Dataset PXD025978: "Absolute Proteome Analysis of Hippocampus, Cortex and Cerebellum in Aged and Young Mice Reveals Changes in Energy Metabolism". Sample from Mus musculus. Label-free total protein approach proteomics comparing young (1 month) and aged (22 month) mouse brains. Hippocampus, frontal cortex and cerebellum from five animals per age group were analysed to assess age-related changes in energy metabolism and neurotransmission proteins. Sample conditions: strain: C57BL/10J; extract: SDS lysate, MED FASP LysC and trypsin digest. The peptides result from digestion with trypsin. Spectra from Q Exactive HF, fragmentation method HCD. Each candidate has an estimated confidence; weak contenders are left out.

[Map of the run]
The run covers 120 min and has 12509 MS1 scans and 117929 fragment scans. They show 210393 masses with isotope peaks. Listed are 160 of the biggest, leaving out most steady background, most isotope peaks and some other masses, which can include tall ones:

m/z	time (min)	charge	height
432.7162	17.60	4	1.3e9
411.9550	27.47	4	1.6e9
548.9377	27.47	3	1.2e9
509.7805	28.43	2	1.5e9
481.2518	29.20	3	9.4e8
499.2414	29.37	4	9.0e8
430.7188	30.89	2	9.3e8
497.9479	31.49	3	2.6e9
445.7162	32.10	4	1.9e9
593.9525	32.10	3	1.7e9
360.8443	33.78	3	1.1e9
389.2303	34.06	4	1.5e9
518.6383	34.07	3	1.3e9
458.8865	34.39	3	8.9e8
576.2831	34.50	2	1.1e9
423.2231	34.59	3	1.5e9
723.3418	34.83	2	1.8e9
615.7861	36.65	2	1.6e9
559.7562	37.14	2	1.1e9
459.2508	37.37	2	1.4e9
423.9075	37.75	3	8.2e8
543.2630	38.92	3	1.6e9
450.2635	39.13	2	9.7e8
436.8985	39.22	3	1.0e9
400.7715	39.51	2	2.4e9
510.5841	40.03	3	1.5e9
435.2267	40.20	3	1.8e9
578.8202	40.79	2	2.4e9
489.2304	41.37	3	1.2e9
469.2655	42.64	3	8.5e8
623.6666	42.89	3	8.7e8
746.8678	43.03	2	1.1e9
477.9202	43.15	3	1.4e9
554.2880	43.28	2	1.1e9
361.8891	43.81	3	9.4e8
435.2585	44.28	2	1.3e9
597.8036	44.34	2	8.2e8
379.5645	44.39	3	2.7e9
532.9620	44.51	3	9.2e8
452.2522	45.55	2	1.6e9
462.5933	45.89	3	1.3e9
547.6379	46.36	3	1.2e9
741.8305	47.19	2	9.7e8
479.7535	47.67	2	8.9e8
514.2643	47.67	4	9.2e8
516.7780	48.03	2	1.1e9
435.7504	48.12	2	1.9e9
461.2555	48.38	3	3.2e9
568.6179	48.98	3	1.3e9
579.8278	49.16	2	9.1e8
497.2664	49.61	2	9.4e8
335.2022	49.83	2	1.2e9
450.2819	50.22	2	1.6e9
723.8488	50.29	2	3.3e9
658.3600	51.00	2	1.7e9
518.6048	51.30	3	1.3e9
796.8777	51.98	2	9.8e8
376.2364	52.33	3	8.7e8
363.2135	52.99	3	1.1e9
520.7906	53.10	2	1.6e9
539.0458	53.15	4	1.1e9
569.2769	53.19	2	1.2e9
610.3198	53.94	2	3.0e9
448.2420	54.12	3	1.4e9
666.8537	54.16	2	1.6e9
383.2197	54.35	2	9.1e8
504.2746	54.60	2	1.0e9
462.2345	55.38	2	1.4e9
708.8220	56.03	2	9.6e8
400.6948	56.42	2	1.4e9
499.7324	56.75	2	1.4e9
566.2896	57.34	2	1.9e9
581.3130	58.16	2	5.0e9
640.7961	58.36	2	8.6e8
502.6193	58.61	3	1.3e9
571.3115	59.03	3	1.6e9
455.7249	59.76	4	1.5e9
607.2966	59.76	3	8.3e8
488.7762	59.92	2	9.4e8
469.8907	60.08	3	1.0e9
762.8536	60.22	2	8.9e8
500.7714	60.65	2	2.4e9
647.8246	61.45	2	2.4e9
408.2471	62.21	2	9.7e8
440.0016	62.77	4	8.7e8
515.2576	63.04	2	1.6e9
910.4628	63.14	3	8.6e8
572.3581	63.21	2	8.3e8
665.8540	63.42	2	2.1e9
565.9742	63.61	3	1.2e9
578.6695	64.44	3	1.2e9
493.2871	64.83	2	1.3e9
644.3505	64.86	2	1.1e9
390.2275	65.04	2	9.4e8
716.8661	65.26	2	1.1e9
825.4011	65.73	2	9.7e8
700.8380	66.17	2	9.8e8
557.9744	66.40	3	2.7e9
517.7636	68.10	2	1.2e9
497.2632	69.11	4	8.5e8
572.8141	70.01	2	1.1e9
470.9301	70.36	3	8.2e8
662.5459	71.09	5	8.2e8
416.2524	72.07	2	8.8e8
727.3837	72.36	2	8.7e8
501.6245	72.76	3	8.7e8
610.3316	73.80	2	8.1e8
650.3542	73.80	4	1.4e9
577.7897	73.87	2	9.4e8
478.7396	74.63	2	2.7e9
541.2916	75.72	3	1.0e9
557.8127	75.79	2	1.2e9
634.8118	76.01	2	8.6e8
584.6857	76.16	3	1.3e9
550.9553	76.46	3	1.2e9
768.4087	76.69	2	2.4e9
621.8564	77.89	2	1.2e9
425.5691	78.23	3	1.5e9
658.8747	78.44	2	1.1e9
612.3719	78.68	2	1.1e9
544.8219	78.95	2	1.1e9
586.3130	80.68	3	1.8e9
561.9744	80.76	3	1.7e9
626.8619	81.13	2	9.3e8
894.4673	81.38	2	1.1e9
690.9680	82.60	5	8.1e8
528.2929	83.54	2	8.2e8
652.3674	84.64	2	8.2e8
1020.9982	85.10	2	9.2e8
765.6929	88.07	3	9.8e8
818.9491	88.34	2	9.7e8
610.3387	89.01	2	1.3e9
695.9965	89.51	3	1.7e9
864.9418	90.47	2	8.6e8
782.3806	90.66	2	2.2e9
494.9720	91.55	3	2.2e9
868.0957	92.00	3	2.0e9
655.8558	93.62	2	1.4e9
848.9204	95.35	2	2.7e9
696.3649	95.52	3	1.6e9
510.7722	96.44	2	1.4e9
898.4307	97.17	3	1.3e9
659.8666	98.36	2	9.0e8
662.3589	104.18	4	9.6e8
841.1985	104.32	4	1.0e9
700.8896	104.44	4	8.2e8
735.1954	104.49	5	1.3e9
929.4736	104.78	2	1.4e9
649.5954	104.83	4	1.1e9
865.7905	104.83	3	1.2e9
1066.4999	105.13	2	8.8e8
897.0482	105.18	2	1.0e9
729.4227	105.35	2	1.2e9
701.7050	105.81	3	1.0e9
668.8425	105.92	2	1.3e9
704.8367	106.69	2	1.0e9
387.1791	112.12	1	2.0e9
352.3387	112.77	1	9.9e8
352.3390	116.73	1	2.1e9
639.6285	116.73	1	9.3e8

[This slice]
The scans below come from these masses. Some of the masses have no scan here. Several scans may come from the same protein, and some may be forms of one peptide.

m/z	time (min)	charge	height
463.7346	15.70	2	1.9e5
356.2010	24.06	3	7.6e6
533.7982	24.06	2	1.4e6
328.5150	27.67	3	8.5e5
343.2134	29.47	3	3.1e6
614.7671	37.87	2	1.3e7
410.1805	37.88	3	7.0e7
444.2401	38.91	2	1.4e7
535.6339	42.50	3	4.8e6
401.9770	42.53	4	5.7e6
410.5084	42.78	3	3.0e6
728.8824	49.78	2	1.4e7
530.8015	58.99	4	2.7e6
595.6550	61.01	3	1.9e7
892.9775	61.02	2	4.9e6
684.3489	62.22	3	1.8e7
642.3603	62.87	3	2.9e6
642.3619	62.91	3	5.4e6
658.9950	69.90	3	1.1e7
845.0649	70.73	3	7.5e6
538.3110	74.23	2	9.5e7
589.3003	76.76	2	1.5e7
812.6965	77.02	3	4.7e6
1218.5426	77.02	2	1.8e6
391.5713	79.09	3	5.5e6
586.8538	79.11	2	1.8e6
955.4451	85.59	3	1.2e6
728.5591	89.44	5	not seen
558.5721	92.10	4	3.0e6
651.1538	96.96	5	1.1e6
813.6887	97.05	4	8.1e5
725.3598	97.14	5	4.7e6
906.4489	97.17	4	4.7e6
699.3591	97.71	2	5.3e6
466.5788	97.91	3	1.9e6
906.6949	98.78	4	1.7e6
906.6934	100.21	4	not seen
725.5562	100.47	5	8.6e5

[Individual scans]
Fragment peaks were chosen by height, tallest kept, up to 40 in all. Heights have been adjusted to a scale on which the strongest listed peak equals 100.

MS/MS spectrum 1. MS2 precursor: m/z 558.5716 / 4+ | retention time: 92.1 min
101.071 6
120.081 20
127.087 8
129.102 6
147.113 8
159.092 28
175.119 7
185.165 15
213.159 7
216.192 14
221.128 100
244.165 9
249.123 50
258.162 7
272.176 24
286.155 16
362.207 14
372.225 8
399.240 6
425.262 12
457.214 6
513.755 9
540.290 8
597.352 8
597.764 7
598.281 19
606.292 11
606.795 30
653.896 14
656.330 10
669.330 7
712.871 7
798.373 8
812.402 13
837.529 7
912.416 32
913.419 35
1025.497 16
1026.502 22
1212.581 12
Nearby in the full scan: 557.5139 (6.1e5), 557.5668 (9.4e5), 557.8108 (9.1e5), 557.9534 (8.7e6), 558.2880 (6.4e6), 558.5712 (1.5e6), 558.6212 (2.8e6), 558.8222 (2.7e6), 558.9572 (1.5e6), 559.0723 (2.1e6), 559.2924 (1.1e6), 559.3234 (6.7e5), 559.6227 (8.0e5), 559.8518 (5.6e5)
Sequence: AFAHITGGGLLENIPRVLPQK, probability 0.90
From: Trifunctional purine biosynthetic protein adenosine-3 (Gart, Q64737)
Labelled peaks: immonium F at 120.081; y11(2+) at 653.896; b9 at 812.402; b5 at 540.290; y10(2+) at 597.352; y1 at 147.113; y3 at 372.225; y7 at 837.529; y1-18 at 129.102; immonium Q at 101.071
Looks chimeric with: TFLVWINEEDHLR/3 at m/z 557.95, with y1 at 175.119; b2 at 249.123; b3 at 362.207; y3 at 425.262; y5 at 669.330; y6 at 798.373; y7 at 912.416; y8 at 1025.497

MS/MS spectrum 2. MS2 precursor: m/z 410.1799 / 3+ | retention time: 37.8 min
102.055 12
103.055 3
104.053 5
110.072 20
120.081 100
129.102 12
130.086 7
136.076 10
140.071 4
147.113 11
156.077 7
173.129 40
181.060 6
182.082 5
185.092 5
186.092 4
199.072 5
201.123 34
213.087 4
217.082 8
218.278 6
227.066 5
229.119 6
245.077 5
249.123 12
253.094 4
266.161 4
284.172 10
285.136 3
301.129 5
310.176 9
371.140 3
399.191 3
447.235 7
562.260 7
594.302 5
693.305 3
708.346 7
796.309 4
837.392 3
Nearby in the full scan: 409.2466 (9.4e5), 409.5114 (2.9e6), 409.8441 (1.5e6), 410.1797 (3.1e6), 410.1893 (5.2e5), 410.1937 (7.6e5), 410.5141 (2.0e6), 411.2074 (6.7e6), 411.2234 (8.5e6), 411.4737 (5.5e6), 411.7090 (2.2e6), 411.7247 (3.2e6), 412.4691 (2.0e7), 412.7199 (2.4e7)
Sequence: FEDENFHYK, probability 0.99
From: Peptidyl-prolyl cis-trans isomerase D (Ppid, Q9CR16)
Labelled peaks: immonium F at 120.081; immonium H at 110.072; immonium E at 102.055; a2 at 249.123; y1-18 at 129.102; y1 at 147.113; immonium Y at 136.076; y2 at 310.176; int(ED-28) at 217.082; y1-17 at 130.086; y3 at 447.235; y5 at 708.346; int(ED) at 245.077; int(HY) at 301.129; y4 at 594.302; int(ED-18) at 227.066; int(FH) at 285.136; y6 at 837.392

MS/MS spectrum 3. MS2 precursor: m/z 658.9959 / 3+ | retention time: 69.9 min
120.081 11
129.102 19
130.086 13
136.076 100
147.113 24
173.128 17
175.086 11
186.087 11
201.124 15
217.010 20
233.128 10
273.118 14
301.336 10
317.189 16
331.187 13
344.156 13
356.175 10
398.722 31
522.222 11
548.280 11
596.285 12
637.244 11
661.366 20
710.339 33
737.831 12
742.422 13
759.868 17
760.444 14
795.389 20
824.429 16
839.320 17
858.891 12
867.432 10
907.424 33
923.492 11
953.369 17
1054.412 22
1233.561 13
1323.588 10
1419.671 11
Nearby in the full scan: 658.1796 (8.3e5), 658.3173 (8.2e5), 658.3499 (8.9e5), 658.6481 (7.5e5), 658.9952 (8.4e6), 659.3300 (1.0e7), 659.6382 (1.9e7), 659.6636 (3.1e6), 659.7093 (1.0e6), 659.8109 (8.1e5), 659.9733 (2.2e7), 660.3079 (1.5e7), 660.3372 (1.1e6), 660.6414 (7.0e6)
Sequence: ISNAAVSVNDHSALAQFCK, probability 0.90
From: Trifunctional purine biosynthetic protein adenosine-3 (Gart, Q64737)
Labelled peaks: y13(2+) at 710.339; y1 at 147.113; y15(2+) at 795.389; y1-18 at 129.102; a2 at 173.128; y14(2+) at 759.868; b2 at 201.124; int(SNA) at 273.118; y1-17 at 130.086; int(SNAA) at 344.156; y11 at 1233.561; b8 at 742.422; y5 at 596.285; immonium F at 120.081; y13 at 1419.671; y8 at 867.432

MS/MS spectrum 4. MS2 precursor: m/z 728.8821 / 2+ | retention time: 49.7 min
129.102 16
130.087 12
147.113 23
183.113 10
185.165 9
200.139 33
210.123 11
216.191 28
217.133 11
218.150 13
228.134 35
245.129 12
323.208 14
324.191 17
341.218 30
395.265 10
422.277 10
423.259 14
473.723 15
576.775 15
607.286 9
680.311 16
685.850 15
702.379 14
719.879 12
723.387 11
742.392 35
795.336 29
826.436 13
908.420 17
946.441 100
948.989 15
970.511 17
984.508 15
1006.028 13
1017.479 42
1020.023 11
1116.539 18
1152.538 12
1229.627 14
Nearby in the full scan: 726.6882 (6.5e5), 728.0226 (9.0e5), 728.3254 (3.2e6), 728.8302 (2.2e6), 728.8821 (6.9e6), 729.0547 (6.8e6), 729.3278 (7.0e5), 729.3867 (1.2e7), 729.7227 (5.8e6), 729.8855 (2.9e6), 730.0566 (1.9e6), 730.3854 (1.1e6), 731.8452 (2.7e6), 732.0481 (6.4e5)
Sequence: QVLVAPGNAGTACAGK, probability 0.90
From: Trifunctional purine biosynthetic protein adenosine-3 (Gart, Q64737)
Labelled peaks: y11 at 946.441; y12 at 1017.479; b2 at 228.134; a2 at 200.139; b3 at 341.218; y1 at 147.113; y13 at 1116.539; b3-17 at 324.191; y1-18 at 129.102; y11(2+) at 473.723; y14 at 1229.627; b4-17 at 423.259; b3-18 at 323.208; y1-17 at 130.087; precursor-18(2+) at 719.879; b2-18 at 210.123; b4-18 at 422.277; y7 at 607.286

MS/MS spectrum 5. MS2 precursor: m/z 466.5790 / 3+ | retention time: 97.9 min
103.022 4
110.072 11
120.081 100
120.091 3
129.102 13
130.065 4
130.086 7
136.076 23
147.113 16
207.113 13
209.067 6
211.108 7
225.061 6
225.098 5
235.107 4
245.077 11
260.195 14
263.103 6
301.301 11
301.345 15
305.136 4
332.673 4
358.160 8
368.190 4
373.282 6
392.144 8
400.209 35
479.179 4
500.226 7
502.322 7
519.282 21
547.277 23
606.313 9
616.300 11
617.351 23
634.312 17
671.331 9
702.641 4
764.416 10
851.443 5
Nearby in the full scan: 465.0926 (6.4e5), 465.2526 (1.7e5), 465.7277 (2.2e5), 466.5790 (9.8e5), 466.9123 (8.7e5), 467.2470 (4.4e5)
Sequence: RWGFSFDEILK, probability 0.99
From: Regulator of G-protein signaling 6 (Rgs6, Q9Z2H2)
Labelled peaks: immonium F at 120.081; b3 at 400.209; y5 at 617.351; b4 at 547.277; a4 at 519.282; b5 at 634.312; y1 at 147.113; y2 at 260.195; int(FS-28) at 207.113; y1-18 at 129.102; int(DE) at 245.077; b5-18 at 616.300; y6 at 764.416; a5 at 606.313; int(DEI) at 358.160; int(FDE) at 392.144; y4 at 502.322; y1-17 at 130.086; int(FD) at 263.103; y3 at 373.282; y7 at 851.443; int(FS) at 235.107; int(SFDE) at 479.179

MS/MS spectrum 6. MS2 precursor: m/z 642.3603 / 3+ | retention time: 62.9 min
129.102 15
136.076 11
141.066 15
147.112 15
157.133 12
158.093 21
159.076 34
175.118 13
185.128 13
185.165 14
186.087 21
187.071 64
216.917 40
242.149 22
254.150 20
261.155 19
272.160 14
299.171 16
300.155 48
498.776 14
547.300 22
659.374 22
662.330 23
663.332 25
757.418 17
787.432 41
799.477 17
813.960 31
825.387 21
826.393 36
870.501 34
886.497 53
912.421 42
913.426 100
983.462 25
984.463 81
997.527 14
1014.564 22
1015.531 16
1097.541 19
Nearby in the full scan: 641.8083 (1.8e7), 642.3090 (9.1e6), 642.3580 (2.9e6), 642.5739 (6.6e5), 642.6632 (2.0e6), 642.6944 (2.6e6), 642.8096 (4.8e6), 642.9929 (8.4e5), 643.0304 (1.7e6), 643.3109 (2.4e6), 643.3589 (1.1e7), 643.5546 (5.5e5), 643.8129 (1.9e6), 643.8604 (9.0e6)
Sequence: NALIGRVVCEAPTRLQGK, probability 0.90
From: SLIT and NTRK-like protein 1 (Slitrk1, Q810C1)
Labelled peaks: y15(2+) at 813.960; a2 at 158.093; b2 at 186.087; y14(2+) at 757.418; y7 at 799.477; b3 at 299.171; y1-18 at 129.102; y1 at 147.112
Looks chimeric with: GELASYDMQLR/2 at m/z 641.81, with y1 at 175.118; b2 at 187.071; b3 at 300.155; y4 at 547.300; y5 at 662.330; y6 at 825.387; y7 at 912.421; y8 at 983.462

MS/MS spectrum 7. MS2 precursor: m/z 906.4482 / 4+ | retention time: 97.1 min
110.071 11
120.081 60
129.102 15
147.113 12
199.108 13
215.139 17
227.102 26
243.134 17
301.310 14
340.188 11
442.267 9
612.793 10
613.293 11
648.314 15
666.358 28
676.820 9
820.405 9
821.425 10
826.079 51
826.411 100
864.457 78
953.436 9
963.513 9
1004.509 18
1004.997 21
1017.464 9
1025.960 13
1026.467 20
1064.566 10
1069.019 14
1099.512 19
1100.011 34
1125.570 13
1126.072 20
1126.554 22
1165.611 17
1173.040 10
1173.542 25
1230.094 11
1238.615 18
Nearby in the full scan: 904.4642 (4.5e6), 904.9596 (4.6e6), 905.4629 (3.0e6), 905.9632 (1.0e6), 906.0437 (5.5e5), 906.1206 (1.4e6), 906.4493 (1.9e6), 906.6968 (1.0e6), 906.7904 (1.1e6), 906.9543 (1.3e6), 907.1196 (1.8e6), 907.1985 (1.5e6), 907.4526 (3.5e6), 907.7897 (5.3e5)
Sequence: HDREGLLSMANAGPNTNGSQFFITTVPTPHLDGK, probability 0.90
From: Peptidyl-prolyl cis-trans isomerase D (Ppid, Q9CR16)
Labelled peaks: y8 at 864.457; immonium F at 120.081; b21(2+) iso1 at 1100.011; y6 at 666.358; b22(2+) iso1 at 1173.542; b20(2+) iso1 at 1026.467; b21(2+) at 1099.512; y11 at 1165.611; y1-18 at 129.102; b12(2+) at 648.314; b20(2+) at 1025.960; y1 at 147.113; b11(2+) iso1 at 613.293; immonium H at 110.071; b11(2+) at 612.793; b22(2+) at 1173.040; b7 at 821.425; y10 at 1064.566; b20-17(2+) at 1017.464; y9 at 963.513; b19-17(2+) at 953.436; b13(2+) at 676.820

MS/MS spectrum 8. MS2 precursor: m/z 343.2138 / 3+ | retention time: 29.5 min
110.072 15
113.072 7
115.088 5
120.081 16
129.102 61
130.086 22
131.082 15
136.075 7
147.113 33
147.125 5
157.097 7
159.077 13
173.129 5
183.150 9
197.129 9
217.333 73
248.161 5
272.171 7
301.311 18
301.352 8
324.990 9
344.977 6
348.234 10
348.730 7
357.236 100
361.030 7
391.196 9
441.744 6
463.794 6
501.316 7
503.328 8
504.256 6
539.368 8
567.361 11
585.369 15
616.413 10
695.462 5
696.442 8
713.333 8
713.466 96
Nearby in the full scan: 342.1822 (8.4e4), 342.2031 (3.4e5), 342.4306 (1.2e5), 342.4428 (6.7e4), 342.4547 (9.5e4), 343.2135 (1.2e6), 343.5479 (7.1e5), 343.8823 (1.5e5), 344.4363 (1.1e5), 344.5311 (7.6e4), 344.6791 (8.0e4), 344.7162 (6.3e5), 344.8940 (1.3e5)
Sequence: TGGVPIRTVK, probability 0.99
From: Regulator of G-protein signaling 6 (Rgs6, Q9Z2H2)
Labelled peaks: y6(2+) at 357.236; y6 at 713.466; y1-18 at 129.102; y1 at 147.113; y1-17 at 130.086; a2 at 131.082; b2 at 159.077; int(PIRTV) at 567.361; y6-18(2+) at 348.234; y5 at 616.413; int(VP) at 197.129; y4 at 503.328; y6-17 at 696.442; int(GV) at 157.097; y9(2+) at 463.794; y6-18 at 695.462

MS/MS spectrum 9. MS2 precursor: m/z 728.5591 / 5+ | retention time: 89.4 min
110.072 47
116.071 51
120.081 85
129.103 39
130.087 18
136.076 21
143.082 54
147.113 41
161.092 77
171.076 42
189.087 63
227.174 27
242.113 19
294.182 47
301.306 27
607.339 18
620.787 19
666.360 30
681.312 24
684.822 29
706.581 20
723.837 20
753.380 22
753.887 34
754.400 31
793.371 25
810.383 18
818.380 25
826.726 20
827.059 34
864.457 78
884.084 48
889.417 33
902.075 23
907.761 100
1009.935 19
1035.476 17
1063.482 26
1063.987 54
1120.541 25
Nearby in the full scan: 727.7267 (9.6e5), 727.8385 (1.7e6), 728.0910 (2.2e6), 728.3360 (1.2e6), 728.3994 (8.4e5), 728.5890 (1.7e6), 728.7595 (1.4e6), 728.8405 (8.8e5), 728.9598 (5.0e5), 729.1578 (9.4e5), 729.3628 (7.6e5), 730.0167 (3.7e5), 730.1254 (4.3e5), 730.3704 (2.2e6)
Against scan 7, the neutral mass is about 16.00 Da heavier. Shared peaks include that scan's y1, y6 and y8. Moved by the same mass, divided by the ion's charge: that scan's b11(2+) to 620.787, b13(2+) to 684.822.
Sequence: HDREGLLSM[+15.9949]ANAGPNTNGSQFFITTVPTPHLDGK, probability 0.60; or another sequence or form, probability 0.40
From: Peptidyl-prolyl cis-trans isomerase D (Ppid, Q9CR16), if the peptide is right
Labelled peaks: immonium F at 120.081; y8 at 864.457; immonium H at 110.072; y1 at 147.113; y1-18 at 129.103; y6 at 666.360; b13(2+) at 684.822; b11(2+) at 620.787; y1-17 at 130.087

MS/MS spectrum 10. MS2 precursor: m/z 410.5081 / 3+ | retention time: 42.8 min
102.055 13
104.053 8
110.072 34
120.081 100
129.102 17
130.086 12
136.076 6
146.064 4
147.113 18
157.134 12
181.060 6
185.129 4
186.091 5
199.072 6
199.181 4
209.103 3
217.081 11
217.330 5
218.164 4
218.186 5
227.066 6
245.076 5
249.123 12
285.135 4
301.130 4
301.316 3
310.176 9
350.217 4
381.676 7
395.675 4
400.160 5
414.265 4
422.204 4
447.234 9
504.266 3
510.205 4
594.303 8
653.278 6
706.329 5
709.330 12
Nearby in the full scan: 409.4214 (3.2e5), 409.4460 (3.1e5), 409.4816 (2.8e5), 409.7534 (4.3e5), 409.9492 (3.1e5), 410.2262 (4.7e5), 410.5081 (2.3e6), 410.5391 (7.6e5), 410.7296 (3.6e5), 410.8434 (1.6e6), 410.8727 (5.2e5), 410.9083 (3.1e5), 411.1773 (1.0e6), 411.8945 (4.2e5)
Against scan 2, the neutral mass is about 0.98 Da heavier. Recurring here: that scan's y1, y2, y3 and y4. Moved by the same mass: scan 2's y5 to 709.330.
Sequence: FEDEN[+0.9840]FHYK, probability 0.99
From: Peptidyl-prolyl cis-trans isomerase D (Ppid, Q9CR16)
Labelled peaks: immonium F at 120.081; immonium H at 110.072; y1 at 147.113; y1-18 at 129.102; immonium E at 102.055; a2 at 249.123; y1-17 at 130.086; y5 at 709.330; int(ED-28) at 217.081; y2 at 310.176; y3 at 447.234; y4 at 594.303; int(ED-18) at 227.066; immonium Y at 136.076; int(ED) at 245.076; int(N[+0.9840]FH) at 400.160; int(HY) at 301.130; int(FH) at 285.135

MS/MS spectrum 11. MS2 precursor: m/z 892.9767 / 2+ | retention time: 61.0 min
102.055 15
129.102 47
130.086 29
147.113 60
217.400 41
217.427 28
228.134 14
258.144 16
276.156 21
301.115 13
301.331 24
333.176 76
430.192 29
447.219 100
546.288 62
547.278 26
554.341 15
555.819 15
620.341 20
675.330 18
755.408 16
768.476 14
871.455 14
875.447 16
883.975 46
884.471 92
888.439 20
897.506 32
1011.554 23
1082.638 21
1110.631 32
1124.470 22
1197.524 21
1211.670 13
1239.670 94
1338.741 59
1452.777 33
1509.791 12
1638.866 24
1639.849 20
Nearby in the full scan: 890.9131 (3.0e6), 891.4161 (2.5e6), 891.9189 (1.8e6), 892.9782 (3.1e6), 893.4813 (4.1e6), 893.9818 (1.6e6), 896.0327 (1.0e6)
Sequence: GLGVARTLENVEVNGEK, probability 0.99
From: Peptidyl-prolyl cis-trans isomerase D (Ppid, Q9CR16)
Labelled peaks: y4 at 447.219; b12 at 1239.670; precursor-17(2+) at 884.471; y3 at 333.176; y5 at 546.288; y1 at 147.113; b13 at 1338.741; y1-18 at 129.102; precursor-18(2+) at 883.975; b14 at 1452.777; b9 at 897.506; b11 at 1110.631; y4-17 at 430.192; y1-17 at 130.086; b16 at 1638.866; b10 at 1011.554; a11 at 1082.638; y2 at 276.156; y8 at 888.439; b12(2+) at 620.341; y6 at 675.330; y2-18 at 258.144; b15(2+) at 755.408; b11(2+) at 555.819; b6 at 554.341; immonium E at 102.055; b3 at 228.134; b8 at 768.476; a12 at 1211.670; int(NGE) at 301.115; b15 at 1509.791

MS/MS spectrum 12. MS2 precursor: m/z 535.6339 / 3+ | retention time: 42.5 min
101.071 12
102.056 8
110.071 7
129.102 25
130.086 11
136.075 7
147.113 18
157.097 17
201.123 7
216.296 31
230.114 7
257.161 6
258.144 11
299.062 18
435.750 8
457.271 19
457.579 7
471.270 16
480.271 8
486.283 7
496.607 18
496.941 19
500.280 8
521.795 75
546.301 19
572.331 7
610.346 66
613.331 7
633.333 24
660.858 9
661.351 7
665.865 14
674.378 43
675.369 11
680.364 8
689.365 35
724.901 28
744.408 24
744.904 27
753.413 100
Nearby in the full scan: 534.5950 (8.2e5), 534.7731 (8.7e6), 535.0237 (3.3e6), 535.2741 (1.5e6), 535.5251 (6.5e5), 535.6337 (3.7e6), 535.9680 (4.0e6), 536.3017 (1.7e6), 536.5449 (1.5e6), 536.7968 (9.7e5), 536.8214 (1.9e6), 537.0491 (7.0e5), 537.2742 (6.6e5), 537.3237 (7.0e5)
Sequence: VGTQFIRGISGGERK, probability 0.99
From: Broad substrate specificity ATP-binding cassette transporter ABCG2 (Abcg2, Q7TMS5)
Labelled peaks: y14(2+) at 753.413; b10-17(2+) at 521.795; y11(2+) at 610.346; y12(2+) at 674.378; y13(2+) at 724.901; y14-17(2+) at 744.904; a2 at 129.102; y6 at 633.333; y14-18(2+) at 744.408; y5 at 546.301; y1 at 147.113; b2 at 157.097; y4-18 at 471.270; y12-17(2+) at 665.865; immonium Q at 101.071; b3 at 258.144; y1-17 at 130.086; immonium E at 102.056; y9(2+) at 480.271; int(IS) at 201.123; int(TQ) at 230.114

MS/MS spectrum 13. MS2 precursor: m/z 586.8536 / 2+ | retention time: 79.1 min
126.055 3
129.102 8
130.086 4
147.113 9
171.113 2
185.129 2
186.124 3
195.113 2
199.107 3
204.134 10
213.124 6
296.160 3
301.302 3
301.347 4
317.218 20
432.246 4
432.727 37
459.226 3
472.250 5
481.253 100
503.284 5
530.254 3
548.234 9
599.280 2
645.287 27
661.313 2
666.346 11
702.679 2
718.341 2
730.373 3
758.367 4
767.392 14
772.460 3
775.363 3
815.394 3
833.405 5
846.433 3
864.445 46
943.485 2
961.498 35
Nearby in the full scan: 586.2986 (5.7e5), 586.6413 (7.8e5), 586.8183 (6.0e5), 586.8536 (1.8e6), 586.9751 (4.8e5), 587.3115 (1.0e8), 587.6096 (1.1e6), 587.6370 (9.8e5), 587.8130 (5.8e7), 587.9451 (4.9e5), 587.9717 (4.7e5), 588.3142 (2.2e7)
Sequence: SSLLDVLAARK, probability 0.60; or another sequence or form, probability 0.40
From: Broad substrate specificity ATP-binding cassette transporter ABCG2 (Abcg2, Q7TMS5), if the peptide is right
Labelled peaks: y1 at 147.113; y1-18 at 129.102; y1-17 at 130.086; y7 at 772.460

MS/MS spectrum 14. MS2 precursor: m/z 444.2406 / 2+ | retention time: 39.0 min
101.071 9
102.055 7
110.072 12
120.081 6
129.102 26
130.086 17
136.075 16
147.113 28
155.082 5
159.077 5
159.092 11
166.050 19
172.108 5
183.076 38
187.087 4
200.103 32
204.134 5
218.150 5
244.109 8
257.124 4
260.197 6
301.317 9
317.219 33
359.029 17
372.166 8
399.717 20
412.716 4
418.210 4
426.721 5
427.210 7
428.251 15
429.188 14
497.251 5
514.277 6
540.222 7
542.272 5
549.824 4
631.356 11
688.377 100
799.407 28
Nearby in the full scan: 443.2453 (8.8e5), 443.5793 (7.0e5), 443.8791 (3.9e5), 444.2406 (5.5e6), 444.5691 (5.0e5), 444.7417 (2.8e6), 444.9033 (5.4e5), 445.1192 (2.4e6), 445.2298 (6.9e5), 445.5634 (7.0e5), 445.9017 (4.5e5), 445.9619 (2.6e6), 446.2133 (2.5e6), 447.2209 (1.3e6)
Sequence: AQGWQGLK, probability 0.99
From: Peptidyl-prolyl cis-trans isomerase D (Ppid, Q9CR16)
Labelled peaks: y6 at 688.377; b2-17 at 183.076; y3 at 317.219; b2 at 200.103; y1 at 147.113; y7-17 at 799.407; y1-18 at 129.102; y1-17 at 130.086; y4-17 at 428.251; int(GWQG) at 429.188; immonium W at 159.092; y5 at 631.356; immonium Q at 101.071; int(QGW) at 372.166; int(GW) at 244.109; y2 at 260.197; a2 at 172.108; b3 at 257.124

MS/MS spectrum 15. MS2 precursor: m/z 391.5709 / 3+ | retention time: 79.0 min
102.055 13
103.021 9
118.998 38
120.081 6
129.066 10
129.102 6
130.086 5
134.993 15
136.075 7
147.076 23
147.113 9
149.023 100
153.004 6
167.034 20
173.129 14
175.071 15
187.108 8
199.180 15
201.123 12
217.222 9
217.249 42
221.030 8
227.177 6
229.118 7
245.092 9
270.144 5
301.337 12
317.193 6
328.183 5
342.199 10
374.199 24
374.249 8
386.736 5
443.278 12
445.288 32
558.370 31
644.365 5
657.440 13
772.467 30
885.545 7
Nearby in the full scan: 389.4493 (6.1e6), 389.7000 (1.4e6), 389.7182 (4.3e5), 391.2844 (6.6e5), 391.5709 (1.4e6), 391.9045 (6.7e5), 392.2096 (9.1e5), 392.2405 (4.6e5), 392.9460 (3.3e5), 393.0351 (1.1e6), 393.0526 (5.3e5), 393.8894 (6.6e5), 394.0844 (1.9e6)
Sequence: SSLLDVLAARK, probability 0.99
From: Broad substrate specificity ATP-binding cassette transporter ABCG2 (Abcg2, Q7TMS5)
Labelled peaks: y4 at 445.288; y5 at 558.370; y7 at 772.467; a2 at 147.076; b2 at 175.071; y6 at 657.440; y8(2+) at 443.278; int(LLD) at 342.199; y1 at 147.113; y3 at 374.249; y8 at 885.545; y1-18 at 129.102; y7(2+) at 386.736; int(LDV) at 328.183; b3-18 at 270.144; y1-17 at 130.086

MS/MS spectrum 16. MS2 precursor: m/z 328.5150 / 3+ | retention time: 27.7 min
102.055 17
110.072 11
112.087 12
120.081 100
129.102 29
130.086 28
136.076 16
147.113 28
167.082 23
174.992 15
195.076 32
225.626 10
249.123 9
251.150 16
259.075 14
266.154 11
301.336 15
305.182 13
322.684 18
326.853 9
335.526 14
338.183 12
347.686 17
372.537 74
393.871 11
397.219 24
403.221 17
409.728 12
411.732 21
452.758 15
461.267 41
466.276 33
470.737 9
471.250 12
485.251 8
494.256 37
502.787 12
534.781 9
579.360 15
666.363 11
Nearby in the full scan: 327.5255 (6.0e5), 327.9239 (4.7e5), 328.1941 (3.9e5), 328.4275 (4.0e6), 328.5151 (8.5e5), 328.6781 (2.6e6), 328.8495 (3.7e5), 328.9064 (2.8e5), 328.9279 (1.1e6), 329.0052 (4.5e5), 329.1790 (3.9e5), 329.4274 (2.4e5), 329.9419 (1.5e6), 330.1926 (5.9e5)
Sequence: FEGAIYRK, probability 0.90
From: Trifunctional purine biosynthetic protein adenosine-3 (Gart, Q64737)
Labelled peaks: immonium F at 120.081; y3 at 466.276; y1-18 at 129.102; y1-17 at 130.086; y1 at 147.113; immonium E at 102.055; immonium Y at 136.076; y4 at 579.360; immonium R-17 at 112.087; y7-18(2+) at 409.728; a2 at 249.123

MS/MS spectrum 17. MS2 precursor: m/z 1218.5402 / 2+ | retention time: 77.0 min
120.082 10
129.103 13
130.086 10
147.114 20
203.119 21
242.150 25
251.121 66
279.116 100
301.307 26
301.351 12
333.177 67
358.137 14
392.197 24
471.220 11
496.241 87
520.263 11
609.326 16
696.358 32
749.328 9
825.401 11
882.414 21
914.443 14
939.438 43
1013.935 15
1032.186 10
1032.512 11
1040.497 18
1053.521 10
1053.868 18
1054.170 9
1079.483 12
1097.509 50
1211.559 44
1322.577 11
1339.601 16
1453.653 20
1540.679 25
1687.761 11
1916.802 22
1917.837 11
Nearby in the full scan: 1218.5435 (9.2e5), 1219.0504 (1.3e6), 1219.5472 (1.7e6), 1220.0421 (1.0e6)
Sequence: FMIQGGDFSNQNGTGGESIYGEK, probability 0.99
From: Peptidyl-prolyl cis-trans isomerase D (Ppid, Q9CR16)
Labelled peaks: b2 at 279.116; y4 at 496.241; y3 at 333.177; a2 at 251.121; y11 at 1097.509; y12 at 1211.559; y9 at 939.438; y6 at 696.358; y15 at 1540.679; int(IQ) at 242.150; b3 at 392.197; y19 at 1916.802; y8 at 882.414; y1 at 147.114; y14 at 1453.653; y10 at 1040.497; y5 at 609.326; y13 at 1339.601; y20-18(2+) at 1013.935; int(QGGD) at 358.137; y1-18 at 129.103; y21(2+) at 1079.483; b4 at 520.263; y13-17 at 1322.577; y7 at 825.401; y16 at 1687.761; immonium F at 120.082; y1-17 at 130.086; b7 at 749.328

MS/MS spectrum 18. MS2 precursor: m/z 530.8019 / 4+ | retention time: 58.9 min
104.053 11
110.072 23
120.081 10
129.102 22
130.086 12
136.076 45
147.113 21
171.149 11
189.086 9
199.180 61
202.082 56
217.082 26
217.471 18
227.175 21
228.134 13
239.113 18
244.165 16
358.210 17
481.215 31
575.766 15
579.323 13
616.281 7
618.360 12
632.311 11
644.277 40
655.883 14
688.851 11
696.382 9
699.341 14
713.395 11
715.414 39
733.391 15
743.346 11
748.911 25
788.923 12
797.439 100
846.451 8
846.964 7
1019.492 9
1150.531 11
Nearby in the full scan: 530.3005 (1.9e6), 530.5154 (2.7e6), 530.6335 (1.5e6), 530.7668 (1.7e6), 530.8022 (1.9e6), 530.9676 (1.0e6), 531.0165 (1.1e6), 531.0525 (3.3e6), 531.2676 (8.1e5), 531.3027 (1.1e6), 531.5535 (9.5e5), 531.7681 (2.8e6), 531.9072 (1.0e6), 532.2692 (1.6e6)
Sequence: IISNVPADSLIRTERPPNK, probability 0.99
From: Tyrosine-protein kinase BAZ1B (Baz1b, Q9Z277)
Labelled peaks: y14(2+) at 797.439; a2 at 199.180; y13(2+) at 748.911; y1-18 at 129.102; b2 at 227.175; y1 at 147.113; y3 at 358.210; y11(2+) at 655.883; y4(2+) at 228.134; y14-17(2+) at 788.923; y1-17 at 130.086; y12(2+) at 713.395
Looks chimeric with: HATGNYVIIMDADLSHHPK/4 at m/z 530.51, with y2 at 244.165; b5 at 481.215; b6 at 644.277; b7 at 743.346; y9 at 1019.492; y10 at 1150.531

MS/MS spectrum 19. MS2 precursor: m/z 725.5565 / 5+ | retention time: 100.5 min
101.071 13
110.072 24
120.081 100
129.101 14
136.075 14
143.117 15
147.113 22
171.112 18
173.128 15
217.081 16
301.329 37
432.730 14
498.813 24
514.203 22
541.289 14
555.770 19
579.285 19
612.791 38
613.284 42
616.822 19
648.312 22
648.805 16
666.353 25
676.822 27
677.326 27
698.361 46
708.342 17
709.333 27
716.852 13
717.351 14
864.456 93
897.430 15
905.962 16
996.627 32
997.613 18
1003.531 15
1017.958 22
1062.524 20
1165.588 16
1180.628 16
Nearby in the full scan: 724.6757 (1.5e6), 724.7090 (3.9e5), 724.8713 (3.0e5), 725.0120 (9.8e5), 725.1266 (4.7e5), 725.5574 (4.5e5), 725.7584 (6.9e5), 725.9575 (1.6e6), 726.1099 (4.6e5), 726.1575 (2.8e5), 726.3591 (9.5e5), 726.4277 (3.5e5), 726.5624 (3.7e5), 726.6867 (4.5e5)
Sequence: HDREGLLSMANAGPNTN[+0.9840]GSQFFITTVPTPHLDGK, probability 0.40; or HDREGLLSMANAGPN[+0.9840]TNGSQFFITTVPTPHLDGK, probability 0.05; or another sequence or form, probability 0.55
From: Peptidyl-prolyl cis-trans isomerase D (Ppid, Q9CR16), if the peptide is right
Labelled peaks (top candidate): immonium F at 120.081; y8 at 864.456; b11(2+) at 612.791; b13(2+) iso1 at 677.326; b13(2+) at 676.822; y6 at 666.353; immonium H at 110.072; y1 at 147.113; b20-17(2+) at 1017.958; b12(2+) at 648.312; b10(2+) at 555.770; int(GL) at 171.112; b6 at 708.342; int(TN[+0.9840]) at 217.081; int(GL-28) at 143.117; y1-18 at 129.101; y8(2+) at 432.730; immonium Q at 101.071

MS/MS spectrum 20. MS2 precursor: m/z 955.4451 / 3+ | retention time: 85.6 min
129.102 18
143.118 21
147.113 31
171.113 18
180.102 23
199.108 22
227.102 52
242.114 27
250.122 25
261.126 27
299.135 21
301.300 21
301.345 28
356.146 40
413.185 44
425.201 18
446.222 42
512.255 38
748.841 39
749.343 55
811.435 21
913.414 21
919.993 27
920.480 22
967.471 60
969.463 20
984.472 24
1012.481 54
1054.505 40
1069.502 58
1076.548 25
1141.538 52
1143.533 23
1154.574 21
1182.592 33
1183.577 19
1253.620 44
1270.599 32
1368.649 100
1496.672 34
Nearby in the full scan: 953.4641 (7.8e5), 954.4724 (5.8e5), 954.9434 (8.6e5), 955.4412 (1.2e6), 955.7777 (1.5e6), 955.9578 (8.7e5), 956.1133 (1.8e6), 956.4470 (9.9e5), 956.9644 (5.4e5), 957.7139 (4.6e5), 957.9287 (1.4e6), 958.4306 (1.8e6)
Sequence: [+42.0106]-AQGSGDQRAVGIADPEESSPNMIVYCK, probability 0.99
From: Regulator of G-protein signaling 6 (Rgs6, Q9Z2H2)
Labelled peaks: b14 at 1368.649; y8 at 967.471; b11 at 1069.502; y13(2+) iso1 at 749.343; b10 at 1012.481; int(PE) at 227.102; y10 at 1141.538; b13 at 1253.620; y3 at 413.185; int(PEE) at 356.146; y9 at 1054.505; y13(2+) at 748.841; y4 at 512.255; y13 at 1496.672; b12 at 1182.592; y1 at 147.113; b2 at 242.114; y2 at 250.122; int(PE-28) at 199.108; b9 at 913.414; b3 at 299.135; int(AV-28) at 143.118; y1-18 at 129.102; int(AV) at 171.113

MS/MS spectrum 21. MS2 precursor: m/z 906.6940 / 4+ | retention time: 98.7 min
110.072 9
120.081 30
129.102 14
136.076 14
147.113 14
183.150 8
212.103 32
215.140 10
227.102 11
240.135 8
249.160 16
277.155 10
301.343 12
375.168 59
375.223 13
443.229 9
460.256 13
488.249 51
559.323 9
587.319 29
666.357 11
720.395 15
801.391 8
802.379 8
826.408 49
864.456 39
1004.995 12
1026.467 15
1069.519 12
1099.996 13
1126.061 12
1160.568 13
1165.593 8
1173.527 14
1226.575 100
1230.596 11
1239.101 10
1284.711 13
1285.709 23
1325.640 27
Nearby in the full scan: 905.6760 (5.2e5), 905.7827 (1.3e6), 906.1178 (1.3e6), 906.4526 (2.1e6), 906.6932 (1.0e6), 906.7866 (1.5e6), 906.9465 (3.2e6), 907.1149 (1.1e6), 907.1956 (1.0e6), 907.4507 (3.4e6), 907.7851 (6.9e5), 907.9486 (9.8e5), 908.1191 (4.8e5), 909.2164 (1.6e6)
Sequence: HDREGLLSMANAGPNTN[+0.9840]GSQFFITTVPTPHLDGK, probability 0.35; or HDREGLLSMAN[+0.9840]AGPNTNGSQFFITTVPTPHLDGK, probability 0.10; or HDREGLLSMANAGPN[+0.9840]TNGSQFFITTVPTPHLDGK, probability 0.10; or another sequence or form, probability 0.45
From: Peptidyl-prolyl cis-trans isomerase D (Ppid, Q9CR16), if the peptide is right
Labelled peaks (top candidate): y8 at 864.456; immonium F at 120.081; b20(2+) at 1026.467; b22(2+) at 1173.527; y1-18 at 129.102; y1 at 147.113; b21(2+) at 1099.996; y6 at 666.357; immonium H at 110.072

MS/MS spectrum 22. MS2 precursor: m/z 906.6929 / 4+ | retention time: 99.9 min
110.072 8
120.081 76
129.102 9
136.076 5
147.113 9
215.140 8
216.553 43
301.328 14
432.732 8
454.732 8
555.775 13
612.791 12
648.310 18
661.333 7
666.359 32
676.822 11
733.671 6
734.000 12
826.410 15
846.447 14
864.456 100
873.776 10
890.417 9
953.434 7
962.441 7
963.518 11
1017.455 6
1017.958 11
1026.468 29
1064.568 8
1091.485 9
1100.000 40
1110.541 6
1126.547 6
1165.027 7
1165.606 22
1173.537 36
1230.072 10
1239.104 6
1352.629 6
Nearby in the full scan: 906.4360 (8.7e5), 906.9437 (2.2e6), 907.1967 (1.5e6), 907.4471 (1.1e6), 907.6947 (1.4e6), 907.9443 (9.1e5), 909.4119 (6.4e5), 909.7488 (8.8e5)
Compared with scan 7, this peptide measures about 0.98 Da heavier. Shared peaks include that scan's b12(2+), b13(2+), y1, y6, y8, y9, y10 and y11. Moved by the same mass, divided by the ion's charge: that scan's b20(2+) to 1026.468, b21(2+) to 1100.000, b22(2+) to 1173.537.
Sequence: HDREGLLSMANAGPNTN[+0.9840]GSQFFITTVPTPHLDGK, probability 0.75; or HDREGLLSMANAGPN[+0.9840]TNGSQFFITTVPTPHLDGK, probability 0.10; or another sequence or form, probability 0.15
From: Peptidyl-prolyl cis-trans isomerase D (Ppid, Q9CR16)
Labelled peaks (top candidate): y8 at 864.456; immonium F at 120.081; b21(2+) at 1100.000; b22(2+) at 1173.537; y6 at 666.359; b20(2+) at 1026.468; y11 at 1165.606; b12(2+) at 648.310; y8-18 at 846.447; b10(2+) at 555.775; b21(3+) iso1 at 734.000; b11(2+) at 612.791; y9 at 963.518; b13(2+) at 676.822; b20-17(2+) at 1017.958; b23(2+) at 1230.072; y1-18 at 129.102; b17(2+) at 890.417; b21-17(2+) at 1091.485; y1 at 147.113; y10 at 1064.568; y8(2+) at 432.732; int(IT) at 215.140; immonium H at 110.072; b8(2+) at 454.732; b19(2+) at 962.441; b22-17(2+) at 1165.027; int(PTPHLD) at 661.333; b19-18(2+) at 953.434; b10 at 1110.541; b20-18(2+) at 1017.455; b13 at 1352.629; b21(3+) at 733.671

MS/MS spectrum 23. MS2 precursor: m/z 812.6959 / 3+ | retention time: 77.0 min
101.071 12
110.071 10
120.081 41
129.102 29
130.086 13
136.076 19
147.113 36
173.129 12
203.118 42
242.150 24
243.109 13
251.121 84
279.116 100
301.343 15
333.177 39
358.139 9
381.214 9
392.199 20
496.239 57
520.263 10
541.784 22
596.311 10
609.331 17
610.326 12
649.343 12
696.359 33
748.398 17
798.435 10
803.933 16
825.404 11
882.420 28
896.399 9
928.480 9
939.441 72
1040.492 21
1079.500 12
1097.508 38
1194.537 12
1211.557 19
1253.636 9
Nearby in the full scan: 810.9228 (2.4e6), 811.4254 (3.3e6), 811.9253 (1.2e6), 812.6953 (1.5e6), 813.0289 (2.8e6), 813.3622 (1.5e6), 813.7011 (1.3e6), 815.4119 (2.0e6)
Same neutral mass as scan 17, in a different charge state and at about the same time. Shared peaks include scan 17's y6, y7, y8, y9, y10, y11, y12 and y21(2+).
Sequence: FMIQGGDFSNQNGTGGESIYGEK, probability 0.99
From: Peptidyl-prolyl cis-trans isomerase D (Ppid, Q9CR16)
Labelled peaks: b2 at 279.116; a2 at 251.121; y9 at 939.441; y4 at 496.239; immonium F at 120.081; y3 at 333.177; y11 at 1097.508; y1 at 147.113; y6 at 696.359; y1-18 at 129.102; y8 at 882.420; int(IQ) at 242.150; y10 at 1040.492; b3 at 392.199; y12 at 1211.557; immonium Y at 136.076; y5 at 609.331; int(NQ) at 243.109; y1-17 at 130.086; y12-17 at 1194.537; immonium Q at 101.071; y21(2+) at 1079.500; y7 at 825.404; b4 at 520.263; int(QGGD) at 358.139; b8 at 896.399

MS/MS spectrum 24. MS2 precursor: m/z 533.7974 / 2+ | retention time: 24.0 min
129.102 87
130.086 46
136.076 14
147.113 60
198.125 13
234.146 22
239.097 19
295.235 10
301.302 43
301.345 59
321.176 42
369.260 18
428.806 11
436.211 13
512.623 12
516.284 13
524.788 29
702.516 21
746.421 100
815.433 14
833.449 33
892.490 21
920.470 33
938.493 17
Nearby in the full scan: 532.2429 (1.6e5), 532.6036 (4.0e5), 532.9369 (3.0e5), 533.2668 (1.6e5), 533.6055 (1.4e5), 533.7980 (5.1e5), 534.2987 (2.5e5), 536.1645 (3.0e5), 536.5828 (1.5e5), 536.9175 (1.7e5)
Sequence: VLRYVDSSK, probability 0.98
From: Peptidyl-prolyl cis-trans isomerase D (Ppid, Q9CR16)
Labelled peaks: b6 at 746.421; y1-18 at 129.102; y1 at 147.113; y1-17 at 130.086; y3 at 321.176; b7 at 833.449; b8 at 920.470; precursor-18(2+) at 524.788; y2 at 234.146; a8 at 892.490; b3 at 369.260; immonium Y at 136.076; b7-18 at 815.433; y4 at 436.211

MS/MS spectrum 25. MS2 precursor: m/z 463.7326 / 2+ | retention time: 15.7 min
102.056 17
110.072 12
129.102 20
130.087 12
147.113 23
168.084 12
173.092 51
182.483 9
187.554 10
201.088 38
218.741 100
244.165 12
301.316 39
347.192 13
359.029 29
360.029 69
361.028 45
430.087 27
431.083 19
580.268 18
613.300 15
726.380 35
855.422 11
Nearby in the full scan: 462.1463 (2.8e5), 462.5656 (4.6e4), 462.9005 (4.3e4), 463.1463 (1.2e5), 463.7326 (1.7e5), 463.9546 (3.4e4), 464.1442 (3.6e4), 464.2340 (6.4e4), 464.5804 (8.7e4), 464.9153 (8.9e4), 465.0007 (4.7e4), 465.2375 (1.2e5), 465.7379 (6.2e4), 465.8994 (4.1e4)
Sequence: AEAEEHLK, probability 0.70; or another sequence or form, probability 0.30
From: Tyrosine-protein kinase ZAP-70 (Zap70, P43404), if the peptide is right
Labelled peaks: a2 at 173.092; b2 at 201.088; y6 at 726.380; y1 at 147.113; y1-18 at 129.102; immonium E at 102.056; y1-17 at 130.087; immonium H at 110.072; y7 at 855.422

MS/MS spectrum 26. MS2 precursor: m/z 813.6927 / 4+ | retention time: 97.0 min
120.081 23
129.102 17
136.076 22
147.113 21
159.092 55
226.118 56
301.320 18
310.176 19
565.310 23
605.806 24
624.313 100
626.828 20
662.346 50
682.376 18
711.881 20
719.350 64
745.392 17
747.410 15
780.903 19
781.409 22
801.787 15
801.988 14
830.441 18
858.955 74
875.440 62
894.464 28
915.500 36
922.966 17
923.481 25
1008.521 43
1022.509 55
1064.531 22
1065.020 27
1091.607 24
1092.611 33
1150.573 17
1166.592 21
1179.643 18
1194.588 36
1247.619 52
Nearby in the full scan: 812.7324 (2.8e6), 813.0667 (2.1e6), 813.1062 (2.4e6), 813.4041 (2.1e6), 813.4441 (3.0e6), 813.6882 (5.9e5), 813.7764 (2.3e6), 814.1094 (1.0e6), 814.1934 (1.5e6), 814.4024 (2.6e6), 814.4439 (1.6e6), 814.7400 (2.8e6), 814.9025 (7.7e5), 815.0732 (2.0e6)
Sequence: LPQLERITEGDAVIGVASSGLHSN[+0.9840]GFSLVRK, probability 0.60; or another sequence or form, probability 0.40
From: Trifunctional purine biosynthetic protein adenosine-3 (Gart, Q64737), if the peptide is right
Labelled peaks: y17(2+) at 858.955; b12(2+) at 662.346; y18(2+) at 915.500; immonium F at 120.081; y15(2+) iso1 at 781.409; y1 at 147.113; b11(2+) at 626.828; b13(2+) at 711.881; y15(2+) at 780.903; y16(2+) at 830.441; y1-18 at 129.102; y14(2+) at 745.392

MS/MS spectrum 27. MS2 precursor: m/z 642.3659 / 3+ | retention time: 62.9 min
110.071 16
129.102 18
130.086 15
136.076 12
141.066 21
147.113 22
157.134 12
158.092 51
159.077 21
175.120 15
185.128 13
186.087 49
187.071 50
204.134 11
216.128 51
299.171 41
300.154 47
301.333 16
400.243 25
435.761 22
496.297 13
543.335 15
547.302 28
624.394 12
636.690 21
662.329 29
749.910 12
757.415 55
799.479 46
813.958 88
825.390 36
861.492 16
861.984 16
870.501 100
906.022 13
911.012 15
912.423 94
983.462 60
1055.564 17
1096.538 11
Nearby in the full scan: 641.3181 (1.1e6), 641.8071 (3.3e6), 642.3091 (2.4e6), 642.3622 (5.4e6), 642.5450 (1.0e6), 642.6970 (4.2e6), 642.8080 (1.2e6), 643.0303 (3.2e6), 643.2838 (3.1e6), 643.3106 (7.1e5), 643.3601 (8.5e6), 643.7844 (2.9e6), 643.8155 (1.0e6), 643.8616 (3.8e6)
The same precursor as scan 6 and at about the same time. Recurring here: scan 6's b2, b3, y1, y7, y14(2+) and y15(2+).
Sequence: NALIGRVVCEAPTRLQGK, probability 0.90
From: SLIT and NTRK-like protein 1 (Slitrk1, Q810C1)
Labelled peaks: y15(2+) at 813.958; y14(2+) at 757.415; a2 at 158.092; b2 at 186.087; y7 at 799.479; b3 at 299.171; y7(2+) at 400.243; y1 at 147.113; y8(2+) at 435.761; precursor-17(3+) at 636.690; y1-18 at 129.102; b10 at 1055.564; y16-17(2+) at 861.984; y1-17 at 130.086; int(AL) at 185.128; y17(2+) at 906.022; int(AL-28) at 157.134; y2 at 204.134
Looks chimeric with: GELASYDMQLR/2 at m/z 641.81, with y1 at 175.120; b2 at 187.071; b3 at 300.154; y4 at 547.302; y5 at 662.329; y6 at 825.390; y7 at 912.423; y8 at 983.462; y9 at 1096.538

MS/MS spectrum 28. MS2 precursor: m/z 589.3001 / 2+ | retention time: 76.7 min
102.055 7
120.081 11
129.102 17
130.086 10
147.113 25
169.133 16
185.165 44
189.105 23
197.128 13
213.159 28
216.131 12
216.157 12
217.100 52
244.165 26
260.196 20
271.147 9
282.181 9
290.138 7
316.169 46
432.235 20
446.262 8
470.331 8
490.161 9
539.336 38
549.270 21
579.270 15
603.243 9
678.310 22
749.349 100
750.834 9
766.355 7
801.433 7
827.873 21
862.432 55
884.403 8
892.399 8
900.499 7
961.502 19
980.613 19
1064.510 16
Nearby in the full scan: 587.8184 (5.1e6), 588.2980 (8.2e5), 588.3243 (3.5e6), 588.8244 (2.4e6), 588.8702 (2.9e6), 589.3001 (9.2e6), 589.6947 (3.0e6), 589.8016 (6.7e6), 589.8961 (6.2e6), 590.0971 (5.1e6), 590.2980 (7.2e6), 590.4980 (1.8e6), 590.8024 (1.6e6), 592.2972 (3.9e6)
Sequence: LCVIAECGELK, probability 0.99
From: Peptidyl-prolyl cis-trans isomerase D (Ppid, Q9CR16)
Labelled peaks: y7 at 749.349; y8 at 862.432; b2 at 217.100; b3 at 316.169; int(VI-28) at 185.165; int(VI) at 213.159; y1 at 147.113; a2 at 189.105; y6 at 678.310; y5 at 549.270; y2 at 260.196; y9 at 961.502; y1-18 at 129.102; y10 at 1064.510; y1-17 at 130.086; y4 at 446.262; immonium E at 102.055

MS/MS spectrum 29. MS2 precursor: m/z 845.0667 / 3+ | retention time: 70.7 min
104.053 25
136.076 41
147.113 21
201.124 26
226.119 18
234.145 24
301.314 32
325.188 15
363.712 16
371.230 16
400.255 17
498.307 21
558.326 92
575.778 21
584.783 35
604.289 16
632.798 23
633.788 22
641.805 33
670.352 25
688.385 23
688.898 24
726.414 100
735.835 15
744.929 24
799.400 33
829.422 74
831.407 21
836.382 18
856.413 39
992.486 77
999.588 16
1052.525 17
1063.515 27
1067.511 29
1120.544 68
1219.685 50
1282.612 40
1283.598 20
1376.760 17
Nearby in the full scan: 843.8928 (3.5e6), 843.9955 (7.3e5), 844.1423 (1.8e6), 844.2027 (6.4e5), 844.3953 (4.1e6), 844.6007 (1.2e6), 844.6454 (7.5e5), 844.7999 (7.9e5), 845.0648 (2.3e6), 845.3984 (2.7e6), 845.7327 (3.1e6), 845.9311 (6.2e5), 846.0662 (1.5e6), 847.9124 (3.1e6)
Sequence: RLLDGDEGPNTGGMGAYCPAPQVSK, probability 0.99
From: Trifunctional purine biosynthetic protein adenosine-3 (Gart, Q64737)
Labelled peaks: y7 at 726.414; y5 at 558.326; y9 at 992.486; y8 at 829.422; y11 at 1120.544; immonium Y at 136.076; b13 at 1282.612; b8 at 856.413; b11(2+) at 584.783; b13(2+) at 641.805; b7 at 799.400; b10 at 1067.511; y10 at 1063.515; immonium M at 104.053; b6 at 670.352; y2 at 234.145; b13-18(2+) at 632.798; b4 at 498.307; y1 at 147.113; b11-18(2+) at 575.778; int(PQ) at 226.119; y7(2+) at 363.712; b12-18(2+) at 604.289; b15(2+) at 735.835; int(PQV) at 325.188

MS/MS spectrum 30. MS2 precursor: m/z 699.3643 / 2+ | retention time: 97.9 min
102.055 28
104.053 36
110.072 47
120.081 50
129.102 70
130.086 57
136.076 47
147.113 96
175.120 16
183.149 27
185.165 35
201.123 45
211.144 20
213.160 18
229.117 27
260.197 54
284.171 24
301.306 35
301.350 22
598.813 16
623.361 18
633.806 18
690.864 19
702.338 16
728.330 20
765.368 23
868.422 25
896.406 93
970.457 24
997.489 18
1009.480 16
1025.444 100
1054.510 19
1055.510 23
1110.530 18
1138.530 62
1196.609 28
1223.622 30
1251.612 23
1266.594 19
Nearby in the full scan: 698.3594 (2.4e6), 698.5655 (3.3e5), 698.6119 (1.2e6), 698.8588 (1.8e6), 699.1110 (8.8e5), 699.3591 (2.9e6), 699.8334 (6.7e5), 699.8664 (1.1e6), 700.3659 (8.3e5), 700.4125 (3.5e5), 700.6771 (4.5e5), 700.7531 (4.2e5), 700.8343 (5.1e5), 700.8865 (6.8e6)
Sequence: RWGFSFDEILK, probability 0.90
From: Regulator of G-protein signaling 6 (Rgs6, Q9Z2H2)
Labelled peaks: b8 at 1025.444; y1 at 147.113; b7 at 896.406; y1-18 at 129.102; b9 at 1138.530; y1-17 at 130.086; y2 at 260.197; immonium F at 120.081; a10 at 1223.622; immonium E at 102.055; b10 at 1251.612; a9 at 1110.530

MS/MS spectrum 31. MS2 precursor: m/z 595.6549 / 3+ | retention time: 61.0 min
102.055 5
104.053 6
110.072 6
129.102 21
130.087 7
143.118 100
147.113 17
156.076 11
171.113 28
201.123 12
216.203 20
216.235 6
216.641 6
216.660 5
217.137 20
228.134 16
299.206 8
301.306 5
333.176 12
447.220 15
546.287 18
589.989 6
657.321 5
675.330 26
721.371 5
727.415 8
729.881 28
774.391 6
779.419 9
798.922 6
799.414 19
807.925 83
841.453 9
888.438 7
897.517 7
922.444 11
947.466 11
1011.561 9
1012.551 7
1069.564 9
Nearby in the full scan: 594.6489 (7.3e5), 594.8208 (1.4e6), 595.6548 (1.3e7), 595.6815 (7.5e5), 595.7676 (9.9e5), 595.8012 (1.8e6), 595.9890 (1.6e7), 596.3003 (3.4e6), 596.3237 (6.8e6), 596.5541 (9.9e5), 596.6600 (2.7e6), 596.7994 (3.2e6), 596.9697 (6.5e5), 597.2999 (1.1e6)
Same neutral mass as scan 11, in a different charge state and at about the same time. Shared peaks include that scan's b9, b10, y1, y3, y4, y5, y6 and y8.
Sequence: GLGVARTLENVEVNGEK, probability 0.99
From: Peptidyl-prolyl cis-trans isomerase D (Ppid, Q9CR16)
Labelled peaks: a2 at 143.118; y15(2+) at 807.925; y13(2+) at 729.881; b2 at 171.113; y6 at 675.330; y1-18 at 129.102; y15-17(2+) at 799.414; y5 at 546.287; y1 at 147.113; b3 at 228.134; y4 at 447.220; y3 at 333.176; b10 at 1011.561; y14(2+) at 779.419; y1-17 at 130.087; b9 at 897.517; y8 at 888.438; y7 at 774.391; y15-18(2+) at 798.922; y13-17(2+) at 721.371; y6-18 at 657.321; immonium E at 102.055

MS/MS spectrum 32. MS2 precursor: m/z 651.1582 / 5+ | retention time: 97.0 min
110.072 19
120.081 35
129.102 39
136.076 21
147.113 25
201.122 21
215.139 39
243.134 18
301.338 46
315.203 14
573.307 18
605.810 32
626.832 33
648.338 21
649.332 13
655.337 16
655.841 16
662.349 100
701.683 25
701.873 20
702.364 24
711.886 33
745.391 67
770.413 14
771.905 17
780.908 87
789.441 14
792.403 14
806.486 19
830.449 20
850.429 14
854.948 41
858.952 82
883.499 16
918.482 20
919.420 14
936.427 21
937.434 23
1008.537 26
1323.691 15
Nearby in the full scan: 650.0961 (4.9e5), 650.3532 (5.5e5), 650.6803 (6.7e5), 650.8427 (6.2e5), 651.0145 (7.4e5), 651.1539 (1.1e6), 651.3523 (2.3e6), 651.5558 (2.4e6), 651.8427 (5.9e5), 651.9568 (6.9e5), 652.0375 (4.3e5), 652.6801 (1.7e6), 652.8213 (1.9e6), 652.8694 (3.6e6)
Sequence: LPQLERITEGDAVIGVASSGLHSN[+0.9840]GFSLVRK, probability 0.85; or another sequence or form, probability 0.15
From: Trifunctional purine biosynthetic protein adenosine-3 (Gart, Q64737)
Labelled peaks: b12(2+) at 662.349; y15(2+) at 780.908; y17(2+) at 858.952; y14(2+) at 745.391; y1-18 at 129.102; int(IT) at 215.139; immonium F at 120.081; b11(2+) at 626.832; b13(2+) at 711.886; y9 at 1008.537; y1 at 147.113; int(SL) at 201.122; y16(2+) at 830.449; y13(2+) at 701.873; immonium H at 110.072; y7 at 806.486; y10(2+) at 573.307; int(LE) at 243.134; y15-18(2+) at 771.905; b12 at 1323.691; y17-17(2+) at 850.429

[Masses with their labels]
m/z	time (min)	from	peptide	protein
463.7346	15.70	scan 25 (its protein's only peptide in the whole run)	AEAEEHLK (uncertain)	Zap70, if the peptide is right (rests on one peptide)
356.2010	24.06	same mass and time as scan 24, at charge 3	VLRYVDSSK	Ppid
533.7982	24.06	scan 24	VLRYVDSSK	Ppid
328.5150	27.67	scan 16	FEGAIYRK	Gart
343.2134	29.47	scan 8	TGGVPIRTVK	Rgs6
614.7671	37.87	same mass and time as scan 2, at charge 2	FEDENFHYK	Ppid
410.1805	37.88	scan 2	FEDENFHYK	Ppid
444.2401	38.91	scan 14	AQGWQGLK	Ppid
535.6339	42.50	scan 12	VGTQFIRGISGGERK	Abcg2
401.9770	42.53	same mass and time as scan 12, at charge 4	VGTQFIRGISGGERK	Abcg2
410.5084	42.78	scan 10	FEDEN[+0.9840]FHYK	Ppid
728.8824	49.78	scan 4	QVLVAPGNAGTACAGK	Gart
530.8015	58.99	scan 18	IISNVPADSLIRTERPPNK	Baz1b
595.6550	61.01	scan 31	GLGVARTLENVEVNGEK	Ppid
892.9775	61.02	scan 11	GLGVARTLENVEVNGEK	Ppid
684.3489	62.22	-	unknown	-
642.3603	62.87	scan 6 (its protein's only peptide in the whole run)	NALIGRVVCEAPTRLQGK	Slitrk1 (rests on one peptide)
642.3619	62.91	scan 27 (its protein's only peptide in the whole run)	NALIGRVVCEAPTRLQGK	Slitrk1 (rests on one peptide)
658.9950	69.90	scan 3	ISNAAVSVNDHSALAQFCK	Gart
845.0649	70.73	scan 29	RLLDGDEGPNTGGMGAYCPAPQVSK	Gart
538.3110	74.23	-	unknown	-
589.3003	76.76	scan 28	LCVIAECGELK	Ppid
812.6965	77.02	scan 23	FMIQGGDFSNQNGTGGESIYGEK	Ppid
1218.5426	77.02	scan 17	FMIQGGDFSNQNGTGGESIYGEK	Ppid
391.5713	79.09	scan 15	SSLLDVLAARK	Abcg2
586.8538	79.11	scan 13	SSLLDVLAARK (uncertain)	Abcg2, if the peptide is right
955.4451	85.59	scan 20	[+42.0106]-AQGSGDQRAVGIADPEESSPNMIVYCK	Rgs6
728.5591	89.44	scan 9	HDREGLLSM[+15.9949]ANAGPNTNGSQFFITTVPTPHLDGK (uncertain)	Ppid, if the peptide is right
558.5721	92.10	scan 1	AFAHITGGGLLENIPRVLPQK	Gart
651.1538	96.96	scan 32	LPQLERITEGDAVIGVASSGLHSN[+0.9840]GFSLVRK	Gart
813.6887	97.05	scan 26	LPQLERITEGDAVIGVASSGLHSN[+0.9840]GFSLVRK (uncertain)	Gart, if the peptide is right
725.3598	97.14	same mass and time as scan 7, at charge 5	HDREGLLSMANAGPNTNGSQFFITTVPTPHLDGK	Ppid
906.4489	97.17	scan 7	HDREGLLSMANAGPNTNGSQFFITTVPTPHLDGK	Ppid
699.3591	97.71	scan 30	RWGFSFDEILK	Rgs6
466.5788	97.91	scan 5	RWGFSFDEILK	Rgs6
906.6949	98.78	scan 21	HDREGLLSMANAGPNTN[+0.9840]GSQFFITTVPTPHLDGK (only a guess)	Ppid, if the peptide is right
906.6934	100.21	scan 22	HDREGLLSMANAGPNTN[+0.9840]GSQFFITTVPTPHLDGK (site uncertain)	Ppid
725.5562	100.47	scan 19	HDREGLLSMANAGPNTN[+0.9840]GSQFFITTVPTPHLDGK (only a guess)	Ppid, if the peptide is right

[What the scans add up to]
- Scans 1, 3, 4, 16, 29 and 32: 6 peptides of Trifunctional purine biosynthetic protein adenosine-3 (Gart, Q64737). These scans cover residues 29-63, 220-244, 412-419, 599-629 and 677-697 of its 1010 residues. Scan 26 may belong here too.
- Scans 2, 7, 10, 11, 14, 17, 22, 23, 24, 28 and 31: 7 peptides of Peptidyl-prolyl cis-trans isomerase D (Ppid, Q9CR16). These scans cover residues 80-145, 155-171, 175-185, 249-257 and 314-321 of its 370 residues. Scans 9, 19 and 21 may belong here too.
- Scans 5, 8, 20 and 30: 3 peptides of Regulator of G-protein signaling 6 (Rgs6, Q9Z2H2). These scans cover residues 2-28, 41-50 and 332-342 of its 472 residues.
- Scans 12 and 15: 2 peptides of Broad substrate specificity ATP-binding cassette transporter ABCG2 (Abcg2, Q7TMS5). These scans cover residues 86-96 and 177-191 of its 657 residues. Scan 13 may belong here too.